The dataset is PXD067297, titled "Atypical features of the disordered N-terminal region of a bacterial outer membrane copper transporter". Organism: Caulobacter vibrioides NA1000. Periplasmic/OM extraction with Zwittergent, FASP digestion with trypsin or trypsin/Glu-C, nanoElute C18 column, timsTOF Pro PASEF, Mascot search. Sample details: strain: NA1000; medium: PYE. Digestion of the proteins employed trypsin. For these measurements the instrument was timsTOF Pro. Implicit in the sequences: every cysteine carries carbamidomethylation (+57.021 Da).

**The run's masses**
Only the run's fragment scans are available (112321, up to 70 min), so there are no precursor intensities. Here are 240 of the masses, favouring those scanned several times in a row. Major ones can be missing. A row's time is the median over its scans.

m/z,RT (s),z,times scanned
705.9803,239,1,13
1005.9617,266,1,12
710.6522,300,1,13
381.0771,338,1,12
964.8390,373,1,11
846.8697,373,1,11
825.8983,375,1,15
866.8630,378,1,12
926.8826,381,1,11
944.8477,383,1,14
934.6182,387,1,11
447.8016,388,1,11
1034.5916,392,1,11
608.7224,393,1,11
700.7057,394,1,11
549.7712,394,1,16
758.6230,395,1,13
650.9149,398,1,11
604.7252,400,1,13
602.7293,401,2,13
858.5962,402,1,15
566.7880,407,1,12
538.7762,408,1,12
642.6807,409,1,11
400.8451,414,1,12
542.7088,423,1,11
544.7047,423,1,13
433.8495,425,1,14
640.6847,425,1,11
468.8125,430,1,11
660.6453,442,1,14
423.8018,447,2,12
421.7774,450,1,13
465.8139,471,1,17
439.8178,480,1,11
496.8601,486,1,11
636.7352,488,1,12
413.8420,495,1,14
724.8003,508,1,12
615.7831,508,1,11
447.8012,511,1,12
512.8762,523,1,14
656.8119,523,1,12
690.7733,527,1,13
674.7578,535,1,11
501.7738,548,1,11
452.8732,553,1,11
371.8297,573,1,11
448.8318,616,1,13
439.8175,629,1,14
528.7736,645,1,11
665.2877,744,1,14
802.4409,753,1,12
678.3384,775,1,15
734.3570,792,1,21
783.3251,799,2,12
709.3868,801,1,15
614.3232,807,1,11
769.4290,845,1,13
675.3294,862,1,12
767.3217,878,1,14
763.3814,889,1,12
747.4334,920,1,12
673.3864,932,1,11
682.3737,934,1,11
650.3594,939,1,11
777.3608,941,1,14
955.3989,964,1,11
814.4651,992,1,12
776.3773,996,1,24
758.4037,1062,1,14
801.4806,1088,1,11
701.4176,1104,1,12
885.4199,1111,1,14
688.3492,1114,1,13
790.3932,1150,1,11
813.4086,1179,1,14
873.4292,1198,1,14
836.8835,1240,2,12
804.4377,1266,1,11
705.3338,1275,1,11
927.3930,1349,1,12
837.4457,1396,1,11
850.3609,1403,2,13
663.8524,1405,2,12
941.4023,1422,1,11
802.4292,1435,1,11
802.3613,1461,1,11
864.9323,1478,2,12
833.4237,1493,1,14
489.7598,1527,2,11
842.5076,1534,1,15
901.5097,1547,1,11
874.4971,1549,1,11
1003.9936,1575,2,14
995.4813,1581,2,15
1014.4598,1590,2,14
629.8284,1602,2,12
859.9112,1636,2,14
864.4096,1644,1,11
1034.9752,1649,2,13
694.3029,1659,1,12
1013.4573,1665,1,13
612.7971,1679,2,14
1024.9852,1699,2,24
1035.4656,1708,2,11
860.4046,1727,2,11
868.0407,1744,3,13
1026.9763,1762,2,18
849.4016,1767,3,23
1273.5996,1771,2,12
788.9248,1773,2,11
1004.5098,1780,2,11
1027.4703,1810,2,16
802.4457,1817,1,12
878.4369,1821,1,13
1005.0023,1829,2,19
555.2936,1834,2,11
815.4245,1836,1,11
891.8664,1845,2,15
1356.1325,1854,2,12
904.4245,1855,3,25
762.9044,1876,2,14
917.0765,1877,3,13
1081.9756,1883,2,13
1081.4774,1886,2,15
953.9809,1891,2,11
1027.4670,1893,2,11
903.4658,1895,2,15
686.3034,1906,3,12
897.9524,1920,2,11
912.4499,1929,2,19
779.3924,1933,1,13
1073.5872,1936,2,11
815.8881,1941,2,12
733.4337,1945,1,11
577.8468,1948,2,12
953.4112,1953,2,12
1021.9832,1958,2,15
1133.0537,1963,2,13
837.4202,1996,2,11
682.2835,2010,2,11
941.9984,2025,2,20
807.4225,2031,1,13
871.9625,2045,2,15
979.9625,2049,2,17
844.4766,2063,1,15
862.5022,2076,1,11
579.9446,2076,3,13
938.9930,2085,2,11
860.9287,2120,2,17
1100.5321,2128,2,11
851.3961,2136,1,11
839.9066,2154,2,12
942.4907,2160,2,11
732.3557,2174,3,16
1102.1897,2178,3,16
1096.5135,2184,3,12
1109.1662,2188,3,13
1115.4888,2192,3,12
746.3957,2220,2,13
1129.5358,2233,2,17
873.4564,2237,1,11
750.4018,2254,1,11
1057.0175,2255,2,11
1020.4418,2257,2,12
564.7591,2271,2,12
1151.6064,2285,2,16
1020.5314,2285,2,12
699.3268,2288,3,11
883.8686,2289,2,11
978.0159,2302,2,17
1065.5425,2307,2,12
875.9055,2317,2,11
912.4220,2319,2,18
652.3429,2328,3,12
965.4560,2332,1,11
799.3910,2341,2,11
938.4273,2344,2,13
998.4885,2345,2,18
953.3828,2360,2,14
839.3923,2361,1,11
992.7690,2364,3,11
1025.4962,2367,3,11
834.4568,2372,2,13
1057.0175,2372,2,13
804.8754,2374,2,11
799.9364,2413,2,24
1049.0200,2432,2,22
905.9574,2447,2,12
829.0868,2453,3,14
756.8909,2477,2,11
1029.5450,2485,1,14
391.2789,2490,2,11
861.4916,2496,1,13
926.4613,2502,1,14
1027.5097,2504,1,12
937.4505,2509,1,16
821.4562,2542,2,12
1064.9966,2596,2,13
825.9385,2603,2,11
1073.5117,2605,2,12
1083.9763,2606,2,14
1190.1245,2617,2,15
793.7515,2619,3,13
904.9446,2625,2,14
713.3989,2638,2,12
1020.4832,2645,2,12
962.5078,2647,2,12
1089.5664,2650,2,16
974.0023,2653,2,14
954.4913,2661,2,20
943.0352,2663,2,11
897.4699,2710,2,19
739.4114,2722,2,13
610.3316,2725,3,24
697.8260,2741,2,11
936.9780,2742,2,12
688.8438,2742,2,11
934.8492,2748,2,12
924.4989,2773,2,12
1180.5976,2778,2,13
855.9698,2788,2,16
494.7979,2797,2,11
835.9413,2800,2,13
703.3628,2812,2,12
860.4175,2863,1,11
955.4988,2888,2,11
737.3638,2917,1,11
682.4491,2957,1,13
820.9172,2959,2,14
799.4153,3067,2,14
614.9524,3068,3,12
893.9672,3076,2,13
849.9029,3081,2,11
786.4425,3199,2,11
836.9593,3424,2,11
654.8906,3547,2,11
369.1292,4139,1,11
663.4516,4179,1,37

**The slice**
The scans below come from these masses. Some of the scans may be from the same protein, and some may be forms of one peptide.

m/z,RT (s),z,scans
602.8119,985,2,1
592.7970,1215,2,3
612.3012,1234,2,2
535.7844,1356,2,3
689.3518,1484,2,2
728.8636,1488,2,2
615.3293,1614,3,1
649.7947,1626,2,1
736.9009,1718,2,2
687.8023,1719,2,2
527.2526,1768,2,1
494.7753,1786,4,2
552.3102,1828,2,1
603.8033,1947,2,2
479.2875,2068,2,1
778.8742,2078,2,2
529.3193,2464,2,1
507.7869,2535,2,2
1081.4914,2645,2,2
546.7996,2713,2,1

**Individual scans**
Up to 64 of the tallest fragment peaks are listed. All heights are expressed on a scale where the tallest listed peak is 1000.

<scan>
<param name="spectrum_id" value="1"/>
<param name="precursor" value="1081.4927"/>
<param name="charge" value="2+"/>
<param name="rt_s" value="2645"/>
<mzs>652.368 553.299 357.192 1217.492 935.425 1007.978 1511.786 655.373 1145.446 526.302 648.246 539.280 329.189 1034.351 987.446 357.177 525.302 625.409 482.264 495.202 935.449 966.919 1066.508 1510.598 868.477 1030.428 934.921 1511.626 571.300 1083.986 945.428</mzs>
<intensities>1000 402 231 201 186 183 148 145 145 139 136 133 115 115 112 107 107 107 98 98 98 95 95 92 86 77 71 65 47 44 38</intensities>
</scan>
ID: DAGIPVVPGSDGGVSTEEEAFE
Estimated confidence: 60%
From: Biotin carboxylase (CCNA_01961, A0A0H3CAS3), if the peptide is right
Annotation: 357.18 [b4], 495.20 [y4], 525.30 [a6], 553.30 [b6], 652.37 [b7], 1510.60 [y15]

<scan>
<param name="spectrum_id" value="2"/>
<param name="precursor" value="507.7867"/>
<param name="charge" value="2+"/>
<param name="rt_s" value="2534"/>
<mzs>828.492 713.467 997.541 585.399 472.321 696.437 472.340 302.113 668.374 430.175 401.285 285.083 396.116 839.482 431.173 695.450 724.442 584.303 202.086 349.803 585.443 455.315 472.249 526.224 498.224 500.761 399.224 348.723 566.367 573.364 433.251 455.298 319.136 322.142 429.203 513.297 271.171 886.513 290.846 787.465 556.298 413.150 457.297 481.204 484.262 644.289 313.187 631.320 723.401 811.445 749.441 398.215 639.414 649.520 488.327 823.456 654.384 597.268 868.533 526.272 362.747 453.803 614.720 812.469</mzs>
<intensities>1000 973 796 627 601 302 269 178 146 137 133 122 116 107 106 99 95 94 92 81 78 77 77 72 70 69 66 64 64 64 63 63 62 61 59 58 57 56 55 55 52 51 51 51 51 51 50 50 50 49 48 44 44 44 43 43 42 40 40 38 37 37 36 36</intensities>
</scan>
ID: WDQLALLR
Estimated confidence: 99%
From: Chaperone protein dnaK (CCNA_01543, A0A0H3C6X4)
Annotation: 302.11 [b2], 313.19 [int(QLA)], 348.72 [y6-NH3++], 401.29 [y3], 413.15 [b3-NH3], 430.18 [b3], 455.30 [y4-NH3], 472.32 [y4], 526.22 [b4-NH3], 585.40 [y5], 597.27 [b5-NH3], 696.44 [y6-NH3], 713.47 [y6], 828.49 [y7]

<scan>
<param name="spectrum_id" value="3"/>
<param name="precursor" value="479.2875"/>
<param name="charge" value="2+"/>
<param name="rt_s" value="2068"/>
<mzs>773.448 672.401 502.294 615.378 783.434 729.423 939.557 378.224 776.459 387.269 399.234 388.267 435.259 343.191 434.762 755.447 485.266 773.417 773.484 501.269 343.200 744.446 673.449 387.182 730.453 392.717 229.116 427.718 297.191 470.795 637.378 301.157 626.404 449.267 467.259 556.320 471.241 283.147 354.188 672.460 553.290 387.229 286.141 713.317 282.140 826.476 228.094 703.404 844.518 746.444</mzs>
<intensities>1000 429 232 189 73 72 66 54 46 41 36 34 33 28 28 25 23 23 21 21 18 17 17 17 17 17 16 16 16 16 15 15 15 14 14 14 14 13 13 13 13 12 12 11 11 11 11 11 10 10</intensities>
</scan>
ID: AITGIDLVR
Estimated confidence: 99%
From: Biotin carboxylase (CCNA_01961, A0A0H3CAS3)
Annotation: 229.12 [int(ID)], 343.20 [b4], 378.22 [y7-H2O++], 387.23 [y7++], 387.27 [y3], 434.76 [y8-H2O++], 435.26 [y8-NH3++], 485.27 [y4-NH3], 502.29 [y4], 553.29 [b6-H2O], 615.38 [y5], 672.40 [y6], 755.45 [y7-H2O], 773.45 [y7]

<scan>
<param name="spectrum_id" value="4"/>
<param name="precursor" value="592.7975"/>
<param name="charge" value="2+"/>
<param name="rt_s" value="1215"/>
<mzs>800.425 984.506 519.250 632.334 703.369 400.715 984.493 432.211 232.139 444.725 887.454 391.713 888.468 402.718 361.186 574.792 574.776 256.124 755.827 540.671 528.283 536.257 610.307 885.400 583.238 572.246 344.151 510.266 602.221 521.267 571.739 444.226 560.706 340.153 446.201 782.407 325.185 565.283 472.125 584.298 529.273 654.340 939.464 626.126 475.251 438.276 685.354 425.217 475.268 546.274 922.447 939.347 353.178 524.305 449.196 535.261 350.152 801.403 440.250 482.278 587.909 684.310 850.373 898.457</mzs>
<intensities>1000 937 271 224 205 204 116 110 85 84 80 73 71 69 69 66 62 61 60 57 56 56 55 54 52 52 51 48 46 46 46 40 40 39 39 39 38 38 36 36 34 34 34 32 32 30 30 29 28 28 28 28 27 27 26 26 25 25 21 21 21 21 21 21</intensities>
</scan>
ID: EAPSPALSAEGR
Estimated confidence: 99%
From: Biotin carboxylase (CCNA_01961, A0A0H3CAS3)
Annotation: 232.14 [y2], 344.15 [y3-NH3], 353.18 [int(APSP)], 391.71 [y8-H2O++], 400.72 [y8++], 440.25 [int(PALSA)], 444.23 [y9++], 519.25 [y5], 632.33 [y6], 685.35 [y7-H2O], 703.37 [y7], 782.41 [y8-H2O], 800.43 [y8], 887.45 [y9], 984.51 [y10]

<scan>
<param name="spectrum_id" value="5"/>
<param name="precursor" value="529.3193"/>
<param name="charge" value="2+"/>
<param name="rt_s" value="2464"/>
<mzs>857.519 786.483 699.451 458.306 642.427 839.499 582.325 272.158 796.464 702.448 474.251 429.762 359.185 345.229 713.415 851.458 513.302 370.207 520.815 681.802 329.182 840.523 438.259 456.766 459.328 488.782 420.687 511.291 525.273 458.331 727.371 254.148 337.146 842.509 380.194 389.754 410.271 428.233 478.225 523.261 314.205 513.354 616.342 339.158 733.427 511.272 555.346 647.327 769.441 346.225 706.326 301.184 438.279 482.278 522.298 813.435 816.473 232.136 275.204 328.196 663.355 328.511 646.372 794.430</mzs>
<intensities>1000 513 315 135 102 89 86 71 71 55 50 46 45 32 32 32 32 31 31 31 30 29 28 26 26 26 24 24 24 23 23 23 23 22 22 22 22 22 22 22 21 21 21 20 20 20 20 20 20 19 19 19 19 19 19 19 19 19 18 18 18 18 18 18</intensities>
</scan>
ID: SIASGLALIGR
Estimated confidence: 99%
From: Chaperone protein dnaK (CCNA_01543, A0A0H3C6X4)
Annotation: 232.14 [y2], 254.15 [b3-H2O], 272.16 [b3], 328.20 [y3-NH3], 329.18 [int(IASG)], 345.23 [y3], 458.31 [y4], 511.29 [b6-H2O], 520.82 [prec-NH3++], 582.33 [b7-H2O], 642.43 [y6], 699.45 [y7], 713.42 [b8], 769.44 [y8-NH3], 786.48 [y8], 839.50 [y9-H2O], 857.52 [y9]

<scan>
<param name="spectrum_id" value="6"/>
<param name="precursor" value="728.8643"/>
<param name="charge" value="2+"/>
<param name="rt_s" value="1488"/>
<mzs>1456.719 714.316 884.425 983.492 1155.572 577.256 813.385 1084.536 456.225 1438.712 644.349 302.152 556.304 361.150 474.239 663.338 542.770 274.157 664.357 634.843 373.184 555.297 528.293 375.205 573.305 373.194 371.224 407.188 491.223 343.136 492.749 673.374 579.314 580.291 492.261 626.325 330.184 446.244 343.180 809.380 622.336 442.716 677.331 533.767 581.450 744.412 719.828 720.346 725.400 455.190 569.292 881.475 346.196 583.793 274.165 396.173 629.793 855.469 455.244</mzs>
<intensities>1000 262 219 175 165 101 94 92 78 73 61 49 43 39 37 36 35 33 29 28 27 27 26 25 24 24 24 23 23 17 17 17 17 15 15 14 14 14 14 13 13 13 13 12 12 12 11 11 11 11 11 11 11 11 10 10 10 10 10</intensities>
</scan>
ID: MGIATVAVHSEADR
Estimated confidence: 99%
From: Biotin carboxylase (CCNA_01961, A0A0H3CAS3)
Annotation: 274.16 [a3], 302.15 [b3], 373.19 [b4], 407.19 [y7++], 442.72 [y8++], 446.24 [a5], 456.23 [b5-H2O], 474.24 [b5], 533.77 [y10-H2O++], 542.77 [y10++], 555.30 [b6-H2O], 569.29 [y11-H2O++], 573.31 [b6], 577.26 [y5], 626.33 [b7-H2O], 634.84 [y12++], 644.35 [b7], 663.34 [y13++], 714.32 [y6], 720.35 [prec-NH3++], 725.40 [b8-H2O], 813.39 [y7], 884.43 [y8], 983.49 [y9], 1084.54 [y10], 1155.57 [y11], 1456.72 [prec]

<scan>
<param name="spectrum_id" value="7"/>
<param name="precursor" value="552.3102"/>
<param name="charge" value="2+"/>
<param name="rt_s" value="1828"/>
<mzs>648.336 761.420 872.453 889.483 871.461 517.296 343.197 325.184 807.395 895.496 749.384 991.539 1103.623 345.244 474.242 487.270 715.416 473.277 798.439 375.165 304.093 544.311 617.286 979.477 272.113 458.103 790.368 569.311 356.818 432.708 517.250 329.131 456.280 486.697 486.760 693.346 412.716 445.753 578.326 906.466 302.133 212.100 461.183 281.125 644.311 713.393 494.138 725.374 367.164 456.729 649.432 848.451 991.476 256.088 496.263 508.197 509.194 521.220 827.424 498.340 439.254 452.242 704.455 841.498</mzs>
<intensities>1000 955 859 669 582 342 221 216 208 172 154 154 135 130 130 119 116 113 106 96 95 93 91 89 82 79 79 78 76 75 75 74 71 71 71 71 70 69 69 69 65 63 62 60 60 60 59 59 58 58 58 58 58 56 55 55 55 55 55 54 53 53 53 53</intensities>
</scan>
ID: ITQIMGDVVK
Estimated confidence: 99%
From: Methylmalonyl-CoA mutase MeaA-like protein (CCNA_03177, A0A0H3CCK3)
Annotation: 304.09 [int(MGD)], 325.18 [b3-H2O], 343.20 [b3], 439.25 [b4-NH3], 456.28 [b4], 486.76 [y9-H2O++], 517.30 [y5], 569.31 [b5-H2O], 648.34 [y6], 761.42 [y7], 871.46 [y8-H2O], 872.45 [y8-NH3], 889.48 [y8]

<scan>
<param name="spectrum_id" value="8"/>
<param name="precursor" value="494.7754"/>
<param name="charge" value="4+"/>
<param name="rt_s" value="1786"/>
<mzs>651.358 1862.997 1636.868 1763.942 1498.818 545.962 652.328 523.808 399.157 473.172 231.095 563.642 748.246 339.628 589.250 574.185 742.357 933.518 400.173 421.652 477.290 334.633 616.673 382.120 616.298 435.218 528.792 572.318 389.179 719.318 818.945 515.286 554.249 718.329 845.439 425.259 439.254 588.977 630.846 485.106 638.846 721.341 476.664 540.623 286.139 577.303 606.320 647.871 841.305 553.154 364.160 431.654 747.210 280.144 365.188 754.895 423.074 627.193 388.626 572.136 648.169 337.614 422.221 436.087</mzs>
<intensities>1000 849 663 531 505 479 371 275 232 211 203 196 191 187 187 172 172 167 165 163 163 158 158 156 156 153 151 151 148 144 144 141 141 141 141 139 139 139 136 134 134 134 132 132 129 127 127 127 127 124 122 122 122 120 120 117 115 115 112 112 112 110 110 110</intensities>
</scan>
ID: IVGAHGFTFIGPKPEHIR
Estimated confidence: 99%
From: Biotin carboxylase (CCNA_01961, A0A0H3CAS3)
Annotation: 364.16 [int(PEH)], 425.26 [y3], 515.29 [y9-NH3++], 523.81 [y9++], 545.96 [y14+++], 563.64 [b16+++], 647.87 [y11++], 651.36 [y5], 845.44 [y15-NH3++], 933.52 [y8], 1498.82 [y13], 1763.94 [y16], 1863.00 [y17]

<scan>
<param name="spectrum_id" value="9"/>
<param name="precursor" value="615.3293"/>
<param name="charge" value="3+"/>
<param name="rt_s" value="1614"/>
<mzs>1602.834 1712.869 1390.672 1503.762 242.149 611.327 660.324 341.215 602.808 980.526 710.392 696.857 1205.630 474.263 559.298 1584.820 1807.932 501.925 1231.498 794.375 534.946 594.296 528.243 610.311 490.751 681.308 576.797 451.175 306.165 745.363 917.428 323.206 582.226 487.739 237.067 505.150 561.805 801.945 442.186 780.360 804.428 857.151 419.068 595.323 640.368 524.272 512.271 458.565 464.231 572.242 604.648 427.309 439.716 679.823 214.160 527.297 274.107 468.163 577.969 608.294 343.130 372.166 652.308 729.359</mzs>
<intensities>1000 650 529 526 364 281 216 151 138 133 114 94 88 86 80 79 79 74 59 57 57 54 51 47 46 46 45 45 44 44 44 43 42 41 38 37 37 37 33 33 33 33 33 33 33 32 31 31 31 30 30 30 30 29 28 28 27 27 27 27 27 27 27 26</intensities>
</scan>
ID: LQVIADSHGNVVHLGER
Estimated confidence: 99%
From: Biotin carboxylase (CCNA_01961, A0A0H3CAS3)
Annotation: 242.15 [b2], 306.17 [y5++], 323.21 [b3-H2O], 341.22 [b3], 474.26 [y4], 501.93 [y14+++], 534.95 [y15+++], 559.30 [y10++], 594.30 [y5-NH3], 602.81 [y11++], 611.33 [y5], 640.37 [b6], 660.32 [y12++], 710.39 [y6], 980.53 [y9], 1390.67 [y13], 1503.76 [y14], 1584.82 [y15-H2O], 1602.83 [y15], 1712.87 [y16-H2O]

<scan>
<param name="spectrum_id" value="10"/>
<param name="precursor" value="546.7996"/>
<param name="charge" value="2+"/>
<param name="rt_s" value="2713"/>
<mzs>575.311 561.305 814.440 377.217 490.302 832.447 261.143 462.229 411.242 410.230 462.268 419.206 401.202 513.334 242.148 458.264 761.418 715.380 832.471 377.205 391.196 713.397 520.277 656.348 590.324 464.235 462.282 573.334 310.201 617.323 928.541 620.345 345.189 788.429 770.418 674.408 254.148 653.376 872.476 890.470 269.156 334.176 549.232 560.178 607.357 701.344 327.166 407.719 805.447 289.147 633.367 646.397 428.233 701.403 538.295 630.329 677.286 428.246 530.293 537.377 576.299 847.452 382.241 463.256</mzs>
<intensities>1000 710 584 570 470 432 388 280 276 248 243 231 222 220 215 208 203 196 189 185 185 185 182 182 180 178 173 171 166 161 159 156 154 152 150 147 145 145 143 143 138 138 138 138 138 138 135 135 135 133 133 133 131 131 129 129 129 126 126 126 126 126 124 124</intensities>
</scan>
ID: AIGYLGVGTIE
Estimated confidence: 50%
From: Biotin carboxylase (CCNA_01961, A0A0H3CAS3), if the peptide is right
Annotation: 242.15 [b3], 261.14 [y2], 391.20 [int(GYLG)], 401.20 [y4-H2O], 419.21 [y4], 538.30 [prec-NH3++], 575.31 [b6], 713.40 [b8-H2O], 814.44 [b9-H2O], 832.45 [b9], 890.47 [y9-H2O]

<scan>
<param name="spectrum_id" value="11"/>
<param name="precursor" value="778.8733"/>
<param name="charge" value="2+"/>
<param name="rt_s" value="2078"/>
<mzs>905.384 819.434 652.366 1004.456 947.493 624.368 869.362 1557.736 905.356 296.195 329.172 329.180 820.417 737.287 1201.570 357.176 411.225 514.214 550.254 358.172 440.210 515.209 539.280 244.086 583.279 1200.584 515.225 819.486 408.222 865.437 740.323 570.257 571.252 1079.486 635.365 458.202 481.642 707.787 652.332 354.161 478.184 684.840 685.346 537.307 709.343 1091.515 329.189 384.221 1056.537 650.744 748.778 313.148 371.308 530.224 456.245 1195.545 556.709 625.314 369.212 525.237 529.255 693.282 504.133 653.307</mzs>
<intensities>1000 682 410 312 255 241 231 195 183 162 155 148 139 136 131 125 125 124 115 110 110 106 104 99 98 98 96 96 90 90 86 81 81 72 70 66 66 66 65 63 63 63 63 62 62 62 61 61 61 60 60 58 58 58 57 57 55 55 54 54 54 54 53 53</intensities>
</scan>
ID: DAGIPVVPGSDGGVSTE
Estimated confidence: 60%
From: Biotin carboxylase (CCNA_01961, A0A0H3CAS3), if the peptide is right
Annotation: 296.20 [int(PVV)], 329.18 [a4], 357.18 [b4], 537.31 [int(PVVPGS)], 624.37 [a7], 652.37 [b7], 905.38 [y10], 1004.46 [y11], 1200.58 [y13]

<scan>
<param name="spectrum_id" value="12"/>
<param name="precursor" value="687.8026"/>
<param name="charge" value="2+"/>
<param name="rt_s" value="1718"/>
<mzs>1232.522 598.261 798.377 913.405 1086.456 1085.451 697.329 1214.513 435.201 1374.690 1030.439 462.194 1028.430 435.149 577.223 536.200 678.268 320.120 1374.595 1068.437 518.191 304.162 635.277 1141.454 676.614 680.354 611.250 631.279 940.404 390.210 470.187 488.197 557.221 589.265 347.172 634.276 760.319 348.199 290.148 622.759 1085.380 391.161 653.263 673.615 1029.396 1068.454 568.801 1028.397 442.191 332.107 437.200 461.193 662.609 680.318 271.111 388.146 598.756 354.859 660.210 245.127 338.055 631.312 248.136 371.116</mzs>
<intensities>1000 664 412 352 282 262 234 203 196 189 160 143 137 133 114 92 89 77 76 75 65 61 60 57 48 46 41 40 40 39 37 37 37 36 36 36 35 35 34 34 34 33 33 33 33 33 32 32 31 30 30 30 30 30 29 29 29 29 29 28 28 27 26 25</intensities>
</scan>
ID: AAFGDDTVYMER
Estimated confidence: 99%
From: Biotin carboxylase (CCNA_01961, A0A0H3CAS3)
Annotation: 290.15 [b3], 304.16 [y2], 320.12 [int(FGD)], 332.11 [int(DDT)], 347.17 [b4], 391.16 [int(AFGD)], 435.15 [int(FGDD)], 435.20 [y3], 462.19 [b5], 577.22 [b6], 598.26 [y4], 678.27 [b7], 697.33 [y5], 798.38 [y6], 913.41 [y7], 940.40 [b9], 1028.43 [y8], 1068.44 [y9-NH3], 1085.45 [y9], 1086.46 [y9 13C], 1214.51 [y10-H2O], 1232.52 [y10], 1374.60 [prec]

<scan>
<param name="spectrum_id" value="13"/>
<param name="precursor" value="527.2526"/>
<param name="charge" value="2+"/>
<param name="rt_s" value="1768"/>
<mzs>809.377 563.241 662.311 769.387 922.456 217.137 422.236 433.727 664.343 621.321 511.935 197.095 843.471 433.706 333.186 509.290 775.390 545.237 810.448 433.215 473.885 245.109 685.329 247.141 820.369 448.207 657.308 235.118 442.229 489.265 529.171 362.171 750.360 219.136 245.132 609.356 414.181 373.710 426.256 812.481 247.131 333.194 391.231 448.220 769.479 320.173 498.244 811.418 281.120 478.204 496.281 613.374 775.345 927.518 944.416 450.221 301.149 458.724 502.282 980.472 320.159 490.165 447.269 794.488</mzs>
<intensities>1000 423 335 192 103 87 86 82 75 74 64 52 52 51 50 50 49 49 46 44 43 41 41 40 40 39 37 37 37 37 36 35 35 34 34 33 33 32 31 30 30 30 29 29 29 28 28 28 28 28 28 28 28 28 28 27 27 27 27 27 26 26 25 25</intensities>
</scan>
ID: MIFVDDASR
Estimated confidence: 99%
From: Glycosyl transferase family protein (CCNA_00502, A0A0H3C700)
Annotation: 217.14 [a2], 245.13 [b2], 247.14 [int(FV)], 333.19 [y3], 362.17 [int(FVD)], 448.22 [y4], 545.24 [y5-H2O], 563.24 [y5], 662.31 [y6], 809.38 [y7], 922.46 [y8]

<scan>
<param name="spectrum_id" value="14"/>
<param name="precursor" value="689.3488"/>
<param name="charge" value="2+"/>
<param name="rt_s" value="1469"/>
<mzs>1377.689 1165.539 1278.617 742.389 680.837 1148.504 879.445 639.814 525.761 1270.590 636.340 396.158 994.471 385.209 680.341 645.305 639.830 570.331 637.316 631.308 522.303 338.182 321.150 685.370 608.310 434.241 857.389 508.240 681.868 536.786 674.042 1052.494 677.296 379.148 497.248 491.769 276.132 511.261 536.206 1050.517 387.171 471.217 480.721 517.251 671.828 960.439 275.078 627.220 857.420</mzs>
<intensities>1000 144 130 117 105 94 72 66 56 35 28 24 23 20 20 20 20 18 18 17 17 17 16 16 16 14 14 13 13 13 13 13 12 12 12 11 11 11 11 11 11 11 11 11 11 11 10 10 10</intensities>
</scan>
ID: VLDGNHGYALYR
Estimated confidence: 99%
From: Chaperone protein dnaK (CCNA_01543, A0A0H3C6X4)
Annotation: 338.18 [y2], 385.21 [b4], 434.24 [y3-NH3], 497.25 [y8++], 517.25 [y9-NH3++], 522.30 [y4], 525.76 [y9++], 631.31 [y11-NH3++], 639.81 [y11++], 680.34 [prec-H2O++], 680.84 [prec-NH3++], 685.37 [y5], 742.39 [y6], 879.45 [y7], 1050.52 [y9], 1148.50 [y10-NH3], 1165.54 [y10], 1278.62 [y11], 1377.69 [prec]

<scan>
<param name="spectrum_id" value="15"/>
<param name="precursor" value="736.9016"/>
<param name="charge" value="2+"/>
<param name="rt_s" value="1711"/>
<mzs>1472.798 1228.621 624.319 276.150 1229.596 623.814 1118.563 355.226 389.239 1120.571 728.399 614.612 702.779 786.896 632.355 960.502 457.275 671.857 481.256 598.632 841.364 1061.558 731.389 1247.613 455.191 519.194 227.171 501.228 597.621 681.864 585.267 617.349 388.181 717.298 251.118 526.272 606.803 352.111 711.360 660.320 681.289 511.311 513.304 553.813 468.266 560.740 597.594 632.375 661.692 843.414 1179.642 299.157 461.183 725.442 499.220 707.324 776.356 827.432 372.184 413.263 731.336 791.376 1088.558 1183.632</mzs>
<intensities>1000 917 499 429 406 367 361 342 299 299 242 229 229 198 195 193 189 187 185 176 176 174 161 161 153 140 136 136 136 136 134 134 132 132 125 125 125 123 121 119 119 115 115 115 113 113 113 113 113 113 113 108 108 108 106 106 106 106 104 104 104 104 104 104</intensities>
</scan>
ID: LLQGTTQNDLIKE
Estimated confidence: 99%
From: Methylmalonyl-CoA mutase MeaA-like protein (CCNA_03177, A0A0H3CCK3)
Annotation: 227.17 [b2], 276.15 [y2], 388.18 [int(QGTT)], 389.24 [y3], 513.30 [b5], 617.35 [y5], 623.81 [y11++], 624.32 [y11++ 13C], 671.86 [y12-NH3++], 728.40 [prec-NH3++], 731.39 [y6], 960.50 [y8], 1061.56 [y9], 1118.56 [y10], 1179.64 [b11-H2O], 1228.62 [y11-H2O], 1229.60 [y11-NH3], 1472.80 [prec]

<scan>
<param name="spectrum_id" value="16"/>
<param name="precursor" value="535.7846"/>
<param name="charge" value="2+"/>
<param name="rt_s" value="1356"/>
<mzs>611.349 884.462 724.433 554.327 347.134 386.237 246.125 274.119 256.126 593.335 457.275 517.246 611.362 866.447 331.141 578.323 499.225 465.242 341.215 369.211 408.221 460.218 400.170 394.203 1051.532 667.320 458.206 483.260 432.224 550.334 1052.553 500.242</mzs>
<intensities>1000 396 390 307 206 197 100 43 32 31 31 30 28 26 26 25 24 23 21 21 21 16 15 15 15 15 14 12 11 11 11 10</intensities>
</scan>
ID: SVCIGPAPAAK
Estimated confidence: 99%
From: Biotin carboxylase (CCNA_01961, A0A0H3CAS3)
Annotation: 246.13 [int(CI-CO)], 274.12 [int(CI)], 331.14 [int(CIG)], 347.13 [b3], 369.21 [y4-NH3], 386.24 [y4], 408.22 [int(PAPAA)], 432.22 [a4], 457.28 [y5], 460.22 [b4], 517.25 [b5], 554.33 [y6], 611.35 [y7], 667.32 [b7-H2O], 724.43 [y8], 884.46 [y9]

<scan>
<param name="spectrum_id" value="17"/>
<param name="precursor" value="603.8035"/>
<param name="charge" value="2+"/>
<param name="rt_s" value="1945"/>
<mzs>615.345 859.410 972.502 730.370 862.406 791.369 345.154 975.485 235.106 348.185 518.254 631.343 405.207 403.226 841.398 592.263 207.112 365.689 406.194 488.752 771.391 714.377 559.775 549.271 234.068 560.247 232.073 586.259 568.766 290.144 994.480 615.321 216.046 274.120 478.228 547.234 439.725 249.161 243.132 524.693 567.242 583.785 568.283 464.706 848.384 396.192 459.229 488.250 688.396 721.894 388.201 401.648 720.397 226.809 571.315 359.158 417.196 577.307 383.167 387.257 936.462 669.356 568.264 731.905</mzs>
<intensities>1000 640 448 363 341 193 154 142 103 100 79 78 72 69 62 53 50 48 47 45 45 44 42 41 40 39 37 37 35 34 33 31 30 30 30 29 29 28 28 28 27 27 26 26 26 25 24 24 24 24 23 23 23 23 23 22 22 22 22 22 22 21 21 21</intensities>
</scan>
ID: AYLEDPLETR
Estimated confidence: 99%
From: Chaperone protein dnaK (CCNA_01543, A0A0H3C6X4)
Annotation: 207.11 [a2], 235.11 [b2], 243.13 [int(LE)], 348.19 [b3], 365.69 [y6++], 405.21 [y3], 406.19 [int(YLE)], 459.23 [b4-H2O], 559.78 [y9-NH3++], 568.28 [y9++], 592.26 [b5], 615.35 [y5], 730.37 [y6], 841.40 [y7-H2O], 859.41 [y7], 972.50 [y8]

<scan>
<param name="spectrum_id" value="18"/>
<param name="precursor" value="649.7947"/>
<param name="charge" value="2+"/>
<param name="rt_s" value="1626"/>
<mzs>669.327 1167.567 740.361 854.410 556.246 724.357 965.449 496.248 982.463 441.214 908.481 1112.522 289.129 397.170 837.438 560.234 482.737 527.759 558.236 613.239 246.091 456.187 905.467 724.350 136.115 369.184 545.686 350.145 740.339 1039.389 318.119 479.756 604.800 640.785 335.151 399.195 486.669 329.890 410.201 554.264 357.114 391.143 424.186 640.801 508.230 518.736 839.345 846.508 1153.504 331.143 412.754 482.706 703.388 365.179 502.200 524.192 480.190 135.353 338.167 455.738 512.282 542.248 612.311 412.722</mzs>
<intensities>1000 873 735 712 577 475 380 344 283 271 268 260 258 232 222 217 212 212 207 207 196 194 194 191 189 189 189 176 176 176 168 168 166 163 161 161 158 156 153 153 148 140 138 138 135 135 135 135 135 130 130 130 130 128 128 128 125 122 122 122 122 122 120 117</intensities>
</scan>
ID: MGGAQNAIDYMK
Estimated confidence: 99%
From: Methylmalonyl-CoA mutase MeaA-like protein (CCNA_03177, A0A0H3CCK3)
Annotation: 246.09 [b3], 424.19 [y3-NH3], 441.21 [y3], 482.74 [y8-H2O++], 518.74 [y9-NH3++], 556.25 [y4], 613.24 [b7-NH3], 640.79 [prec-H2O++], 669.33 [y5], 740.36 [y6], 854.41 [y7], 965.45 [y8-NH3], 982.46 [y8], 1167.57 [y11]

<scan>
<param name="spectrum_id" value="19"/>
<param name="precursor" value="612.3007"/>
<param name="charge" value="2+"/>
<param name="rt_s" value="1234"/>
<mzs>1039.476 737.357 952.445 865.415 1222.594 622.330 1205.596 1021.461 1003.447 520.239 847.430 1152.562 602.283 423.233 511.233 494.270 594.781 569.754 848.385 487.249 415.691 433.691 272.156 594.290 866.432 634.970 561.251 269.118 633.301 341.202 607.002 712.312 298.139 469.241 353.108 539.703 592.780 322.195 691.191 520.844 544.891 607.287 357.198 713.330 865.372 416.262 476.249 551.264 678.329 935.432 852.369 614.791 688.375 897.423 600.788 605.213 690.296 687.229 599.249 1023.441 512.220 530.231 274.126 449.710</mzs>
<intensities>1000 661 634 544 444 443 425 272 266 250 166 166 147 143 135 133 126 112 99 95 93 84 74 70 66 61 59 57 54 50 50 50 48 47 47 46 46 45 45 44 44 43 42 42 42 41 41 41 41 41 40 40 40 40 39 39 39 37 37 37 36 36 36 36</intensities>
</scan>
ID: ALSSQDQATFR
Estimated confidence: 99%
From: Chaperone protein dnaK (CCNA_01543, A0A0H3C6X4)
Annotation: 272.16 [b3], 423.23 [y3], 469.24 [b5-H2O], 487.25 [b5], 494.27 [y4], 511.23 [y9-H2O++], 520.24 [y9++], 602.28 [b6], 622.33 [y5], 737.36 [y6], 848.39 [y7-NH3], 865.42 [y7], 952.45 [y8], 1021.46 [y9-H2O], 1039.48 [y9], 1152.56 [y10]

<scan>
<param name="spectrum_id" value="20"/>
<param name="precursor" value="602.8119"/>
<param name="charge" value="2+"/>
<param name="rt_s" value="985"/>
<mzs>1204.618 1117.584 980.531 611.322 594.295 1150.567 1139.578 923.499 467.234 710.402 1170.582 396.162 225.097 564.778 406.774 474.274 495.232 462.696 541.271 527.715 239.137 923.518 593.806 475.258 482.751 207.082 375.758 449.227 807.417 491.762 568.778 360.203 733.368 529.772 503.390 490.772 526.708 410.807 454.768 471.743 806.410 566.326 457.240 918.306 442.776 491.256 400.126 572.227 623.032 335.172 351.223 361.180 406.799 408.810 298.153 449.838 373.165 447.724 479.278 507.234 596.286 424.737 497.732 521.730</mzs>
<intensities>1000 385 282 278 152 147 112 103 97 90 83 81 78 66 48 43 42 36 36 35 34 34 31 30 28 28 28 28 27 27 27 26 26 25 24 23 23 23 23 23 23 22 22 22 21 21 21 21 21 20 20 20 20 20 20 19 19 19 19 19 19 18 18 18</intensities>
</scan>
Relative to scan 9, this peptide measures about 639.36 Da lighter. Shared peaks include that scan's y4, y5, y6 and y9.
ID: SHGNVVHLGER
Estimated confidence: 99%
From: Biotin carboxylase (CCNA_01961, A0A0H3CAS3)
Annotation: 225.10 [b2], 361.18 [y3], 396.16 [b4], 457.24 [y4-NH3], 467.23 [a5], 474.27 [y4], 490.77 [y9++], 495.23 [b5], 507.23 [b10-NH3++], 593.81 [prec-H2O++], 594.30 [b6], 611.32 [y5], 710.40 [y6], 923.50 [y8], 980.53 [y9], 1117.58 [y10], 1204.62 [prec]

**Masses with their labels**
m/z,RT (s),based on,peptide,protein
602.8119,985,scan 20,SHGNVVHLGER,Biotin carboxylase (A0A0H3CAS3)
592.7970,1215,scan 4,EAPSPALSAEGR,Biotin carboxylase (A0A0H3CAS3)
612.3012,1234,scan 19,ALSSQDQATFR,Chaperone protein dnaK (A0A0H3C6X4)
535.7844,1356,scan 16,SVCIGPAPAAK,Biotin carboxylase (A0A0H3CAS3)
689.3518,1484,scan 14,VLDGNHGYALYR,Chaperone protein dnaK (A0A0H3C6X4)
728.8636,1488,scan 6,MGIATVAVHSEADR,Biotin carboxylase (A0A0H3CAS3)
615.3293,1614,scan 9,LQVIADSHGNVVHLGER,Biotin carboxylase (A0A0H3CAS3)
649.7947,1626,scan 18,MGGAQNAIDYMK,Methylmalonyl-CoA mutase MeaA-like protein (A0A0H3CCK3)
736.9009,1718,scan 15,LLQGTTQNDLIKE,Methylmalonyl-CoA mutase MeaA-like protein (A0A0H3CCK3)
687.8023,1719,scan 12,AAFGDDTVYMER,Biotin carboxylase (A0A0H3CAS3)
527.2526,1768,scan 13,MIFVDDASR,Glycosyl transferase family protein (A0A0H3C700)
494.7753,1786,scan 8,IVGAHGFTFIGPKPEHIR,Biotin carboxylase (A0A0H3CAS3)
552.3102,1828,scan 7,ITQIMGDVVK,Methylmalonyl-CoA mutase MeaA-like protein (A0A0H3CCK3)
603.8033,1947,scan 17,AYLEDPLETR,Chaperone protein dnaK (A0A0H3C6X4)
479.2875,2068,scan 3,AITGIDLVR,Biotin carboxylase (A0A0H3CAS3)
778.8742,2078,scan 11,DAGIPVVPGSDGGVSTE (uncertain),"Biotin carboxylase (A0A0H3CAS3), if the peptide is right"
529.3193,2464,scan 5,SIASGLALIGR,Chaperone protein dnaK (A0A0H3C6X4)
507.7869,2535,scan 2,WDQLALLR,Chaperone protein dnaK (A0A0H3C6X4)
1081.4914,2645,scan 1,DAGIPVVPGSDGGVSTEEEAFE (uncertain),"Biotin carboxylase (A0A0H3CAS3), if the peptide is right"
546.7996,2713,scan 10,AIGYLGVGTIE (uncertain),"Biotin carboxylase (A0A0H3CAS3), if the peptide is right"

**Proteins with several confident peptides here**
- Scans 2, 5, 14, 17 and 19: 5 peptides of Chaperone protein dnaK (CCNA_01543, A0A0H3C6X4). These scans cover residues 80-89, 279-286, 313-324, 332-342 and 424-434 of its 446 residues.
- Scans 3, 4, 6, 8, 9, 12, 16 and 20: 8 peptides of Biotin carboxylase (CCNA_01961, A0A0H3CAS3). These scans cover residues 24-37, 48-58, 94-111, 190-201, 211-227, 241-252 and 301-309 of its 448 residues. Scans 1, 10 and 11 may belong here too.
- Scans 7, 15 and 18: 3 peptides of Methylmalonyl-CoA mutase MeaA-like protein (CCNA_03177, A0A0H3CCK3). These scans cover residues 121-133, 368-379 and 643-652 of its 662 residues.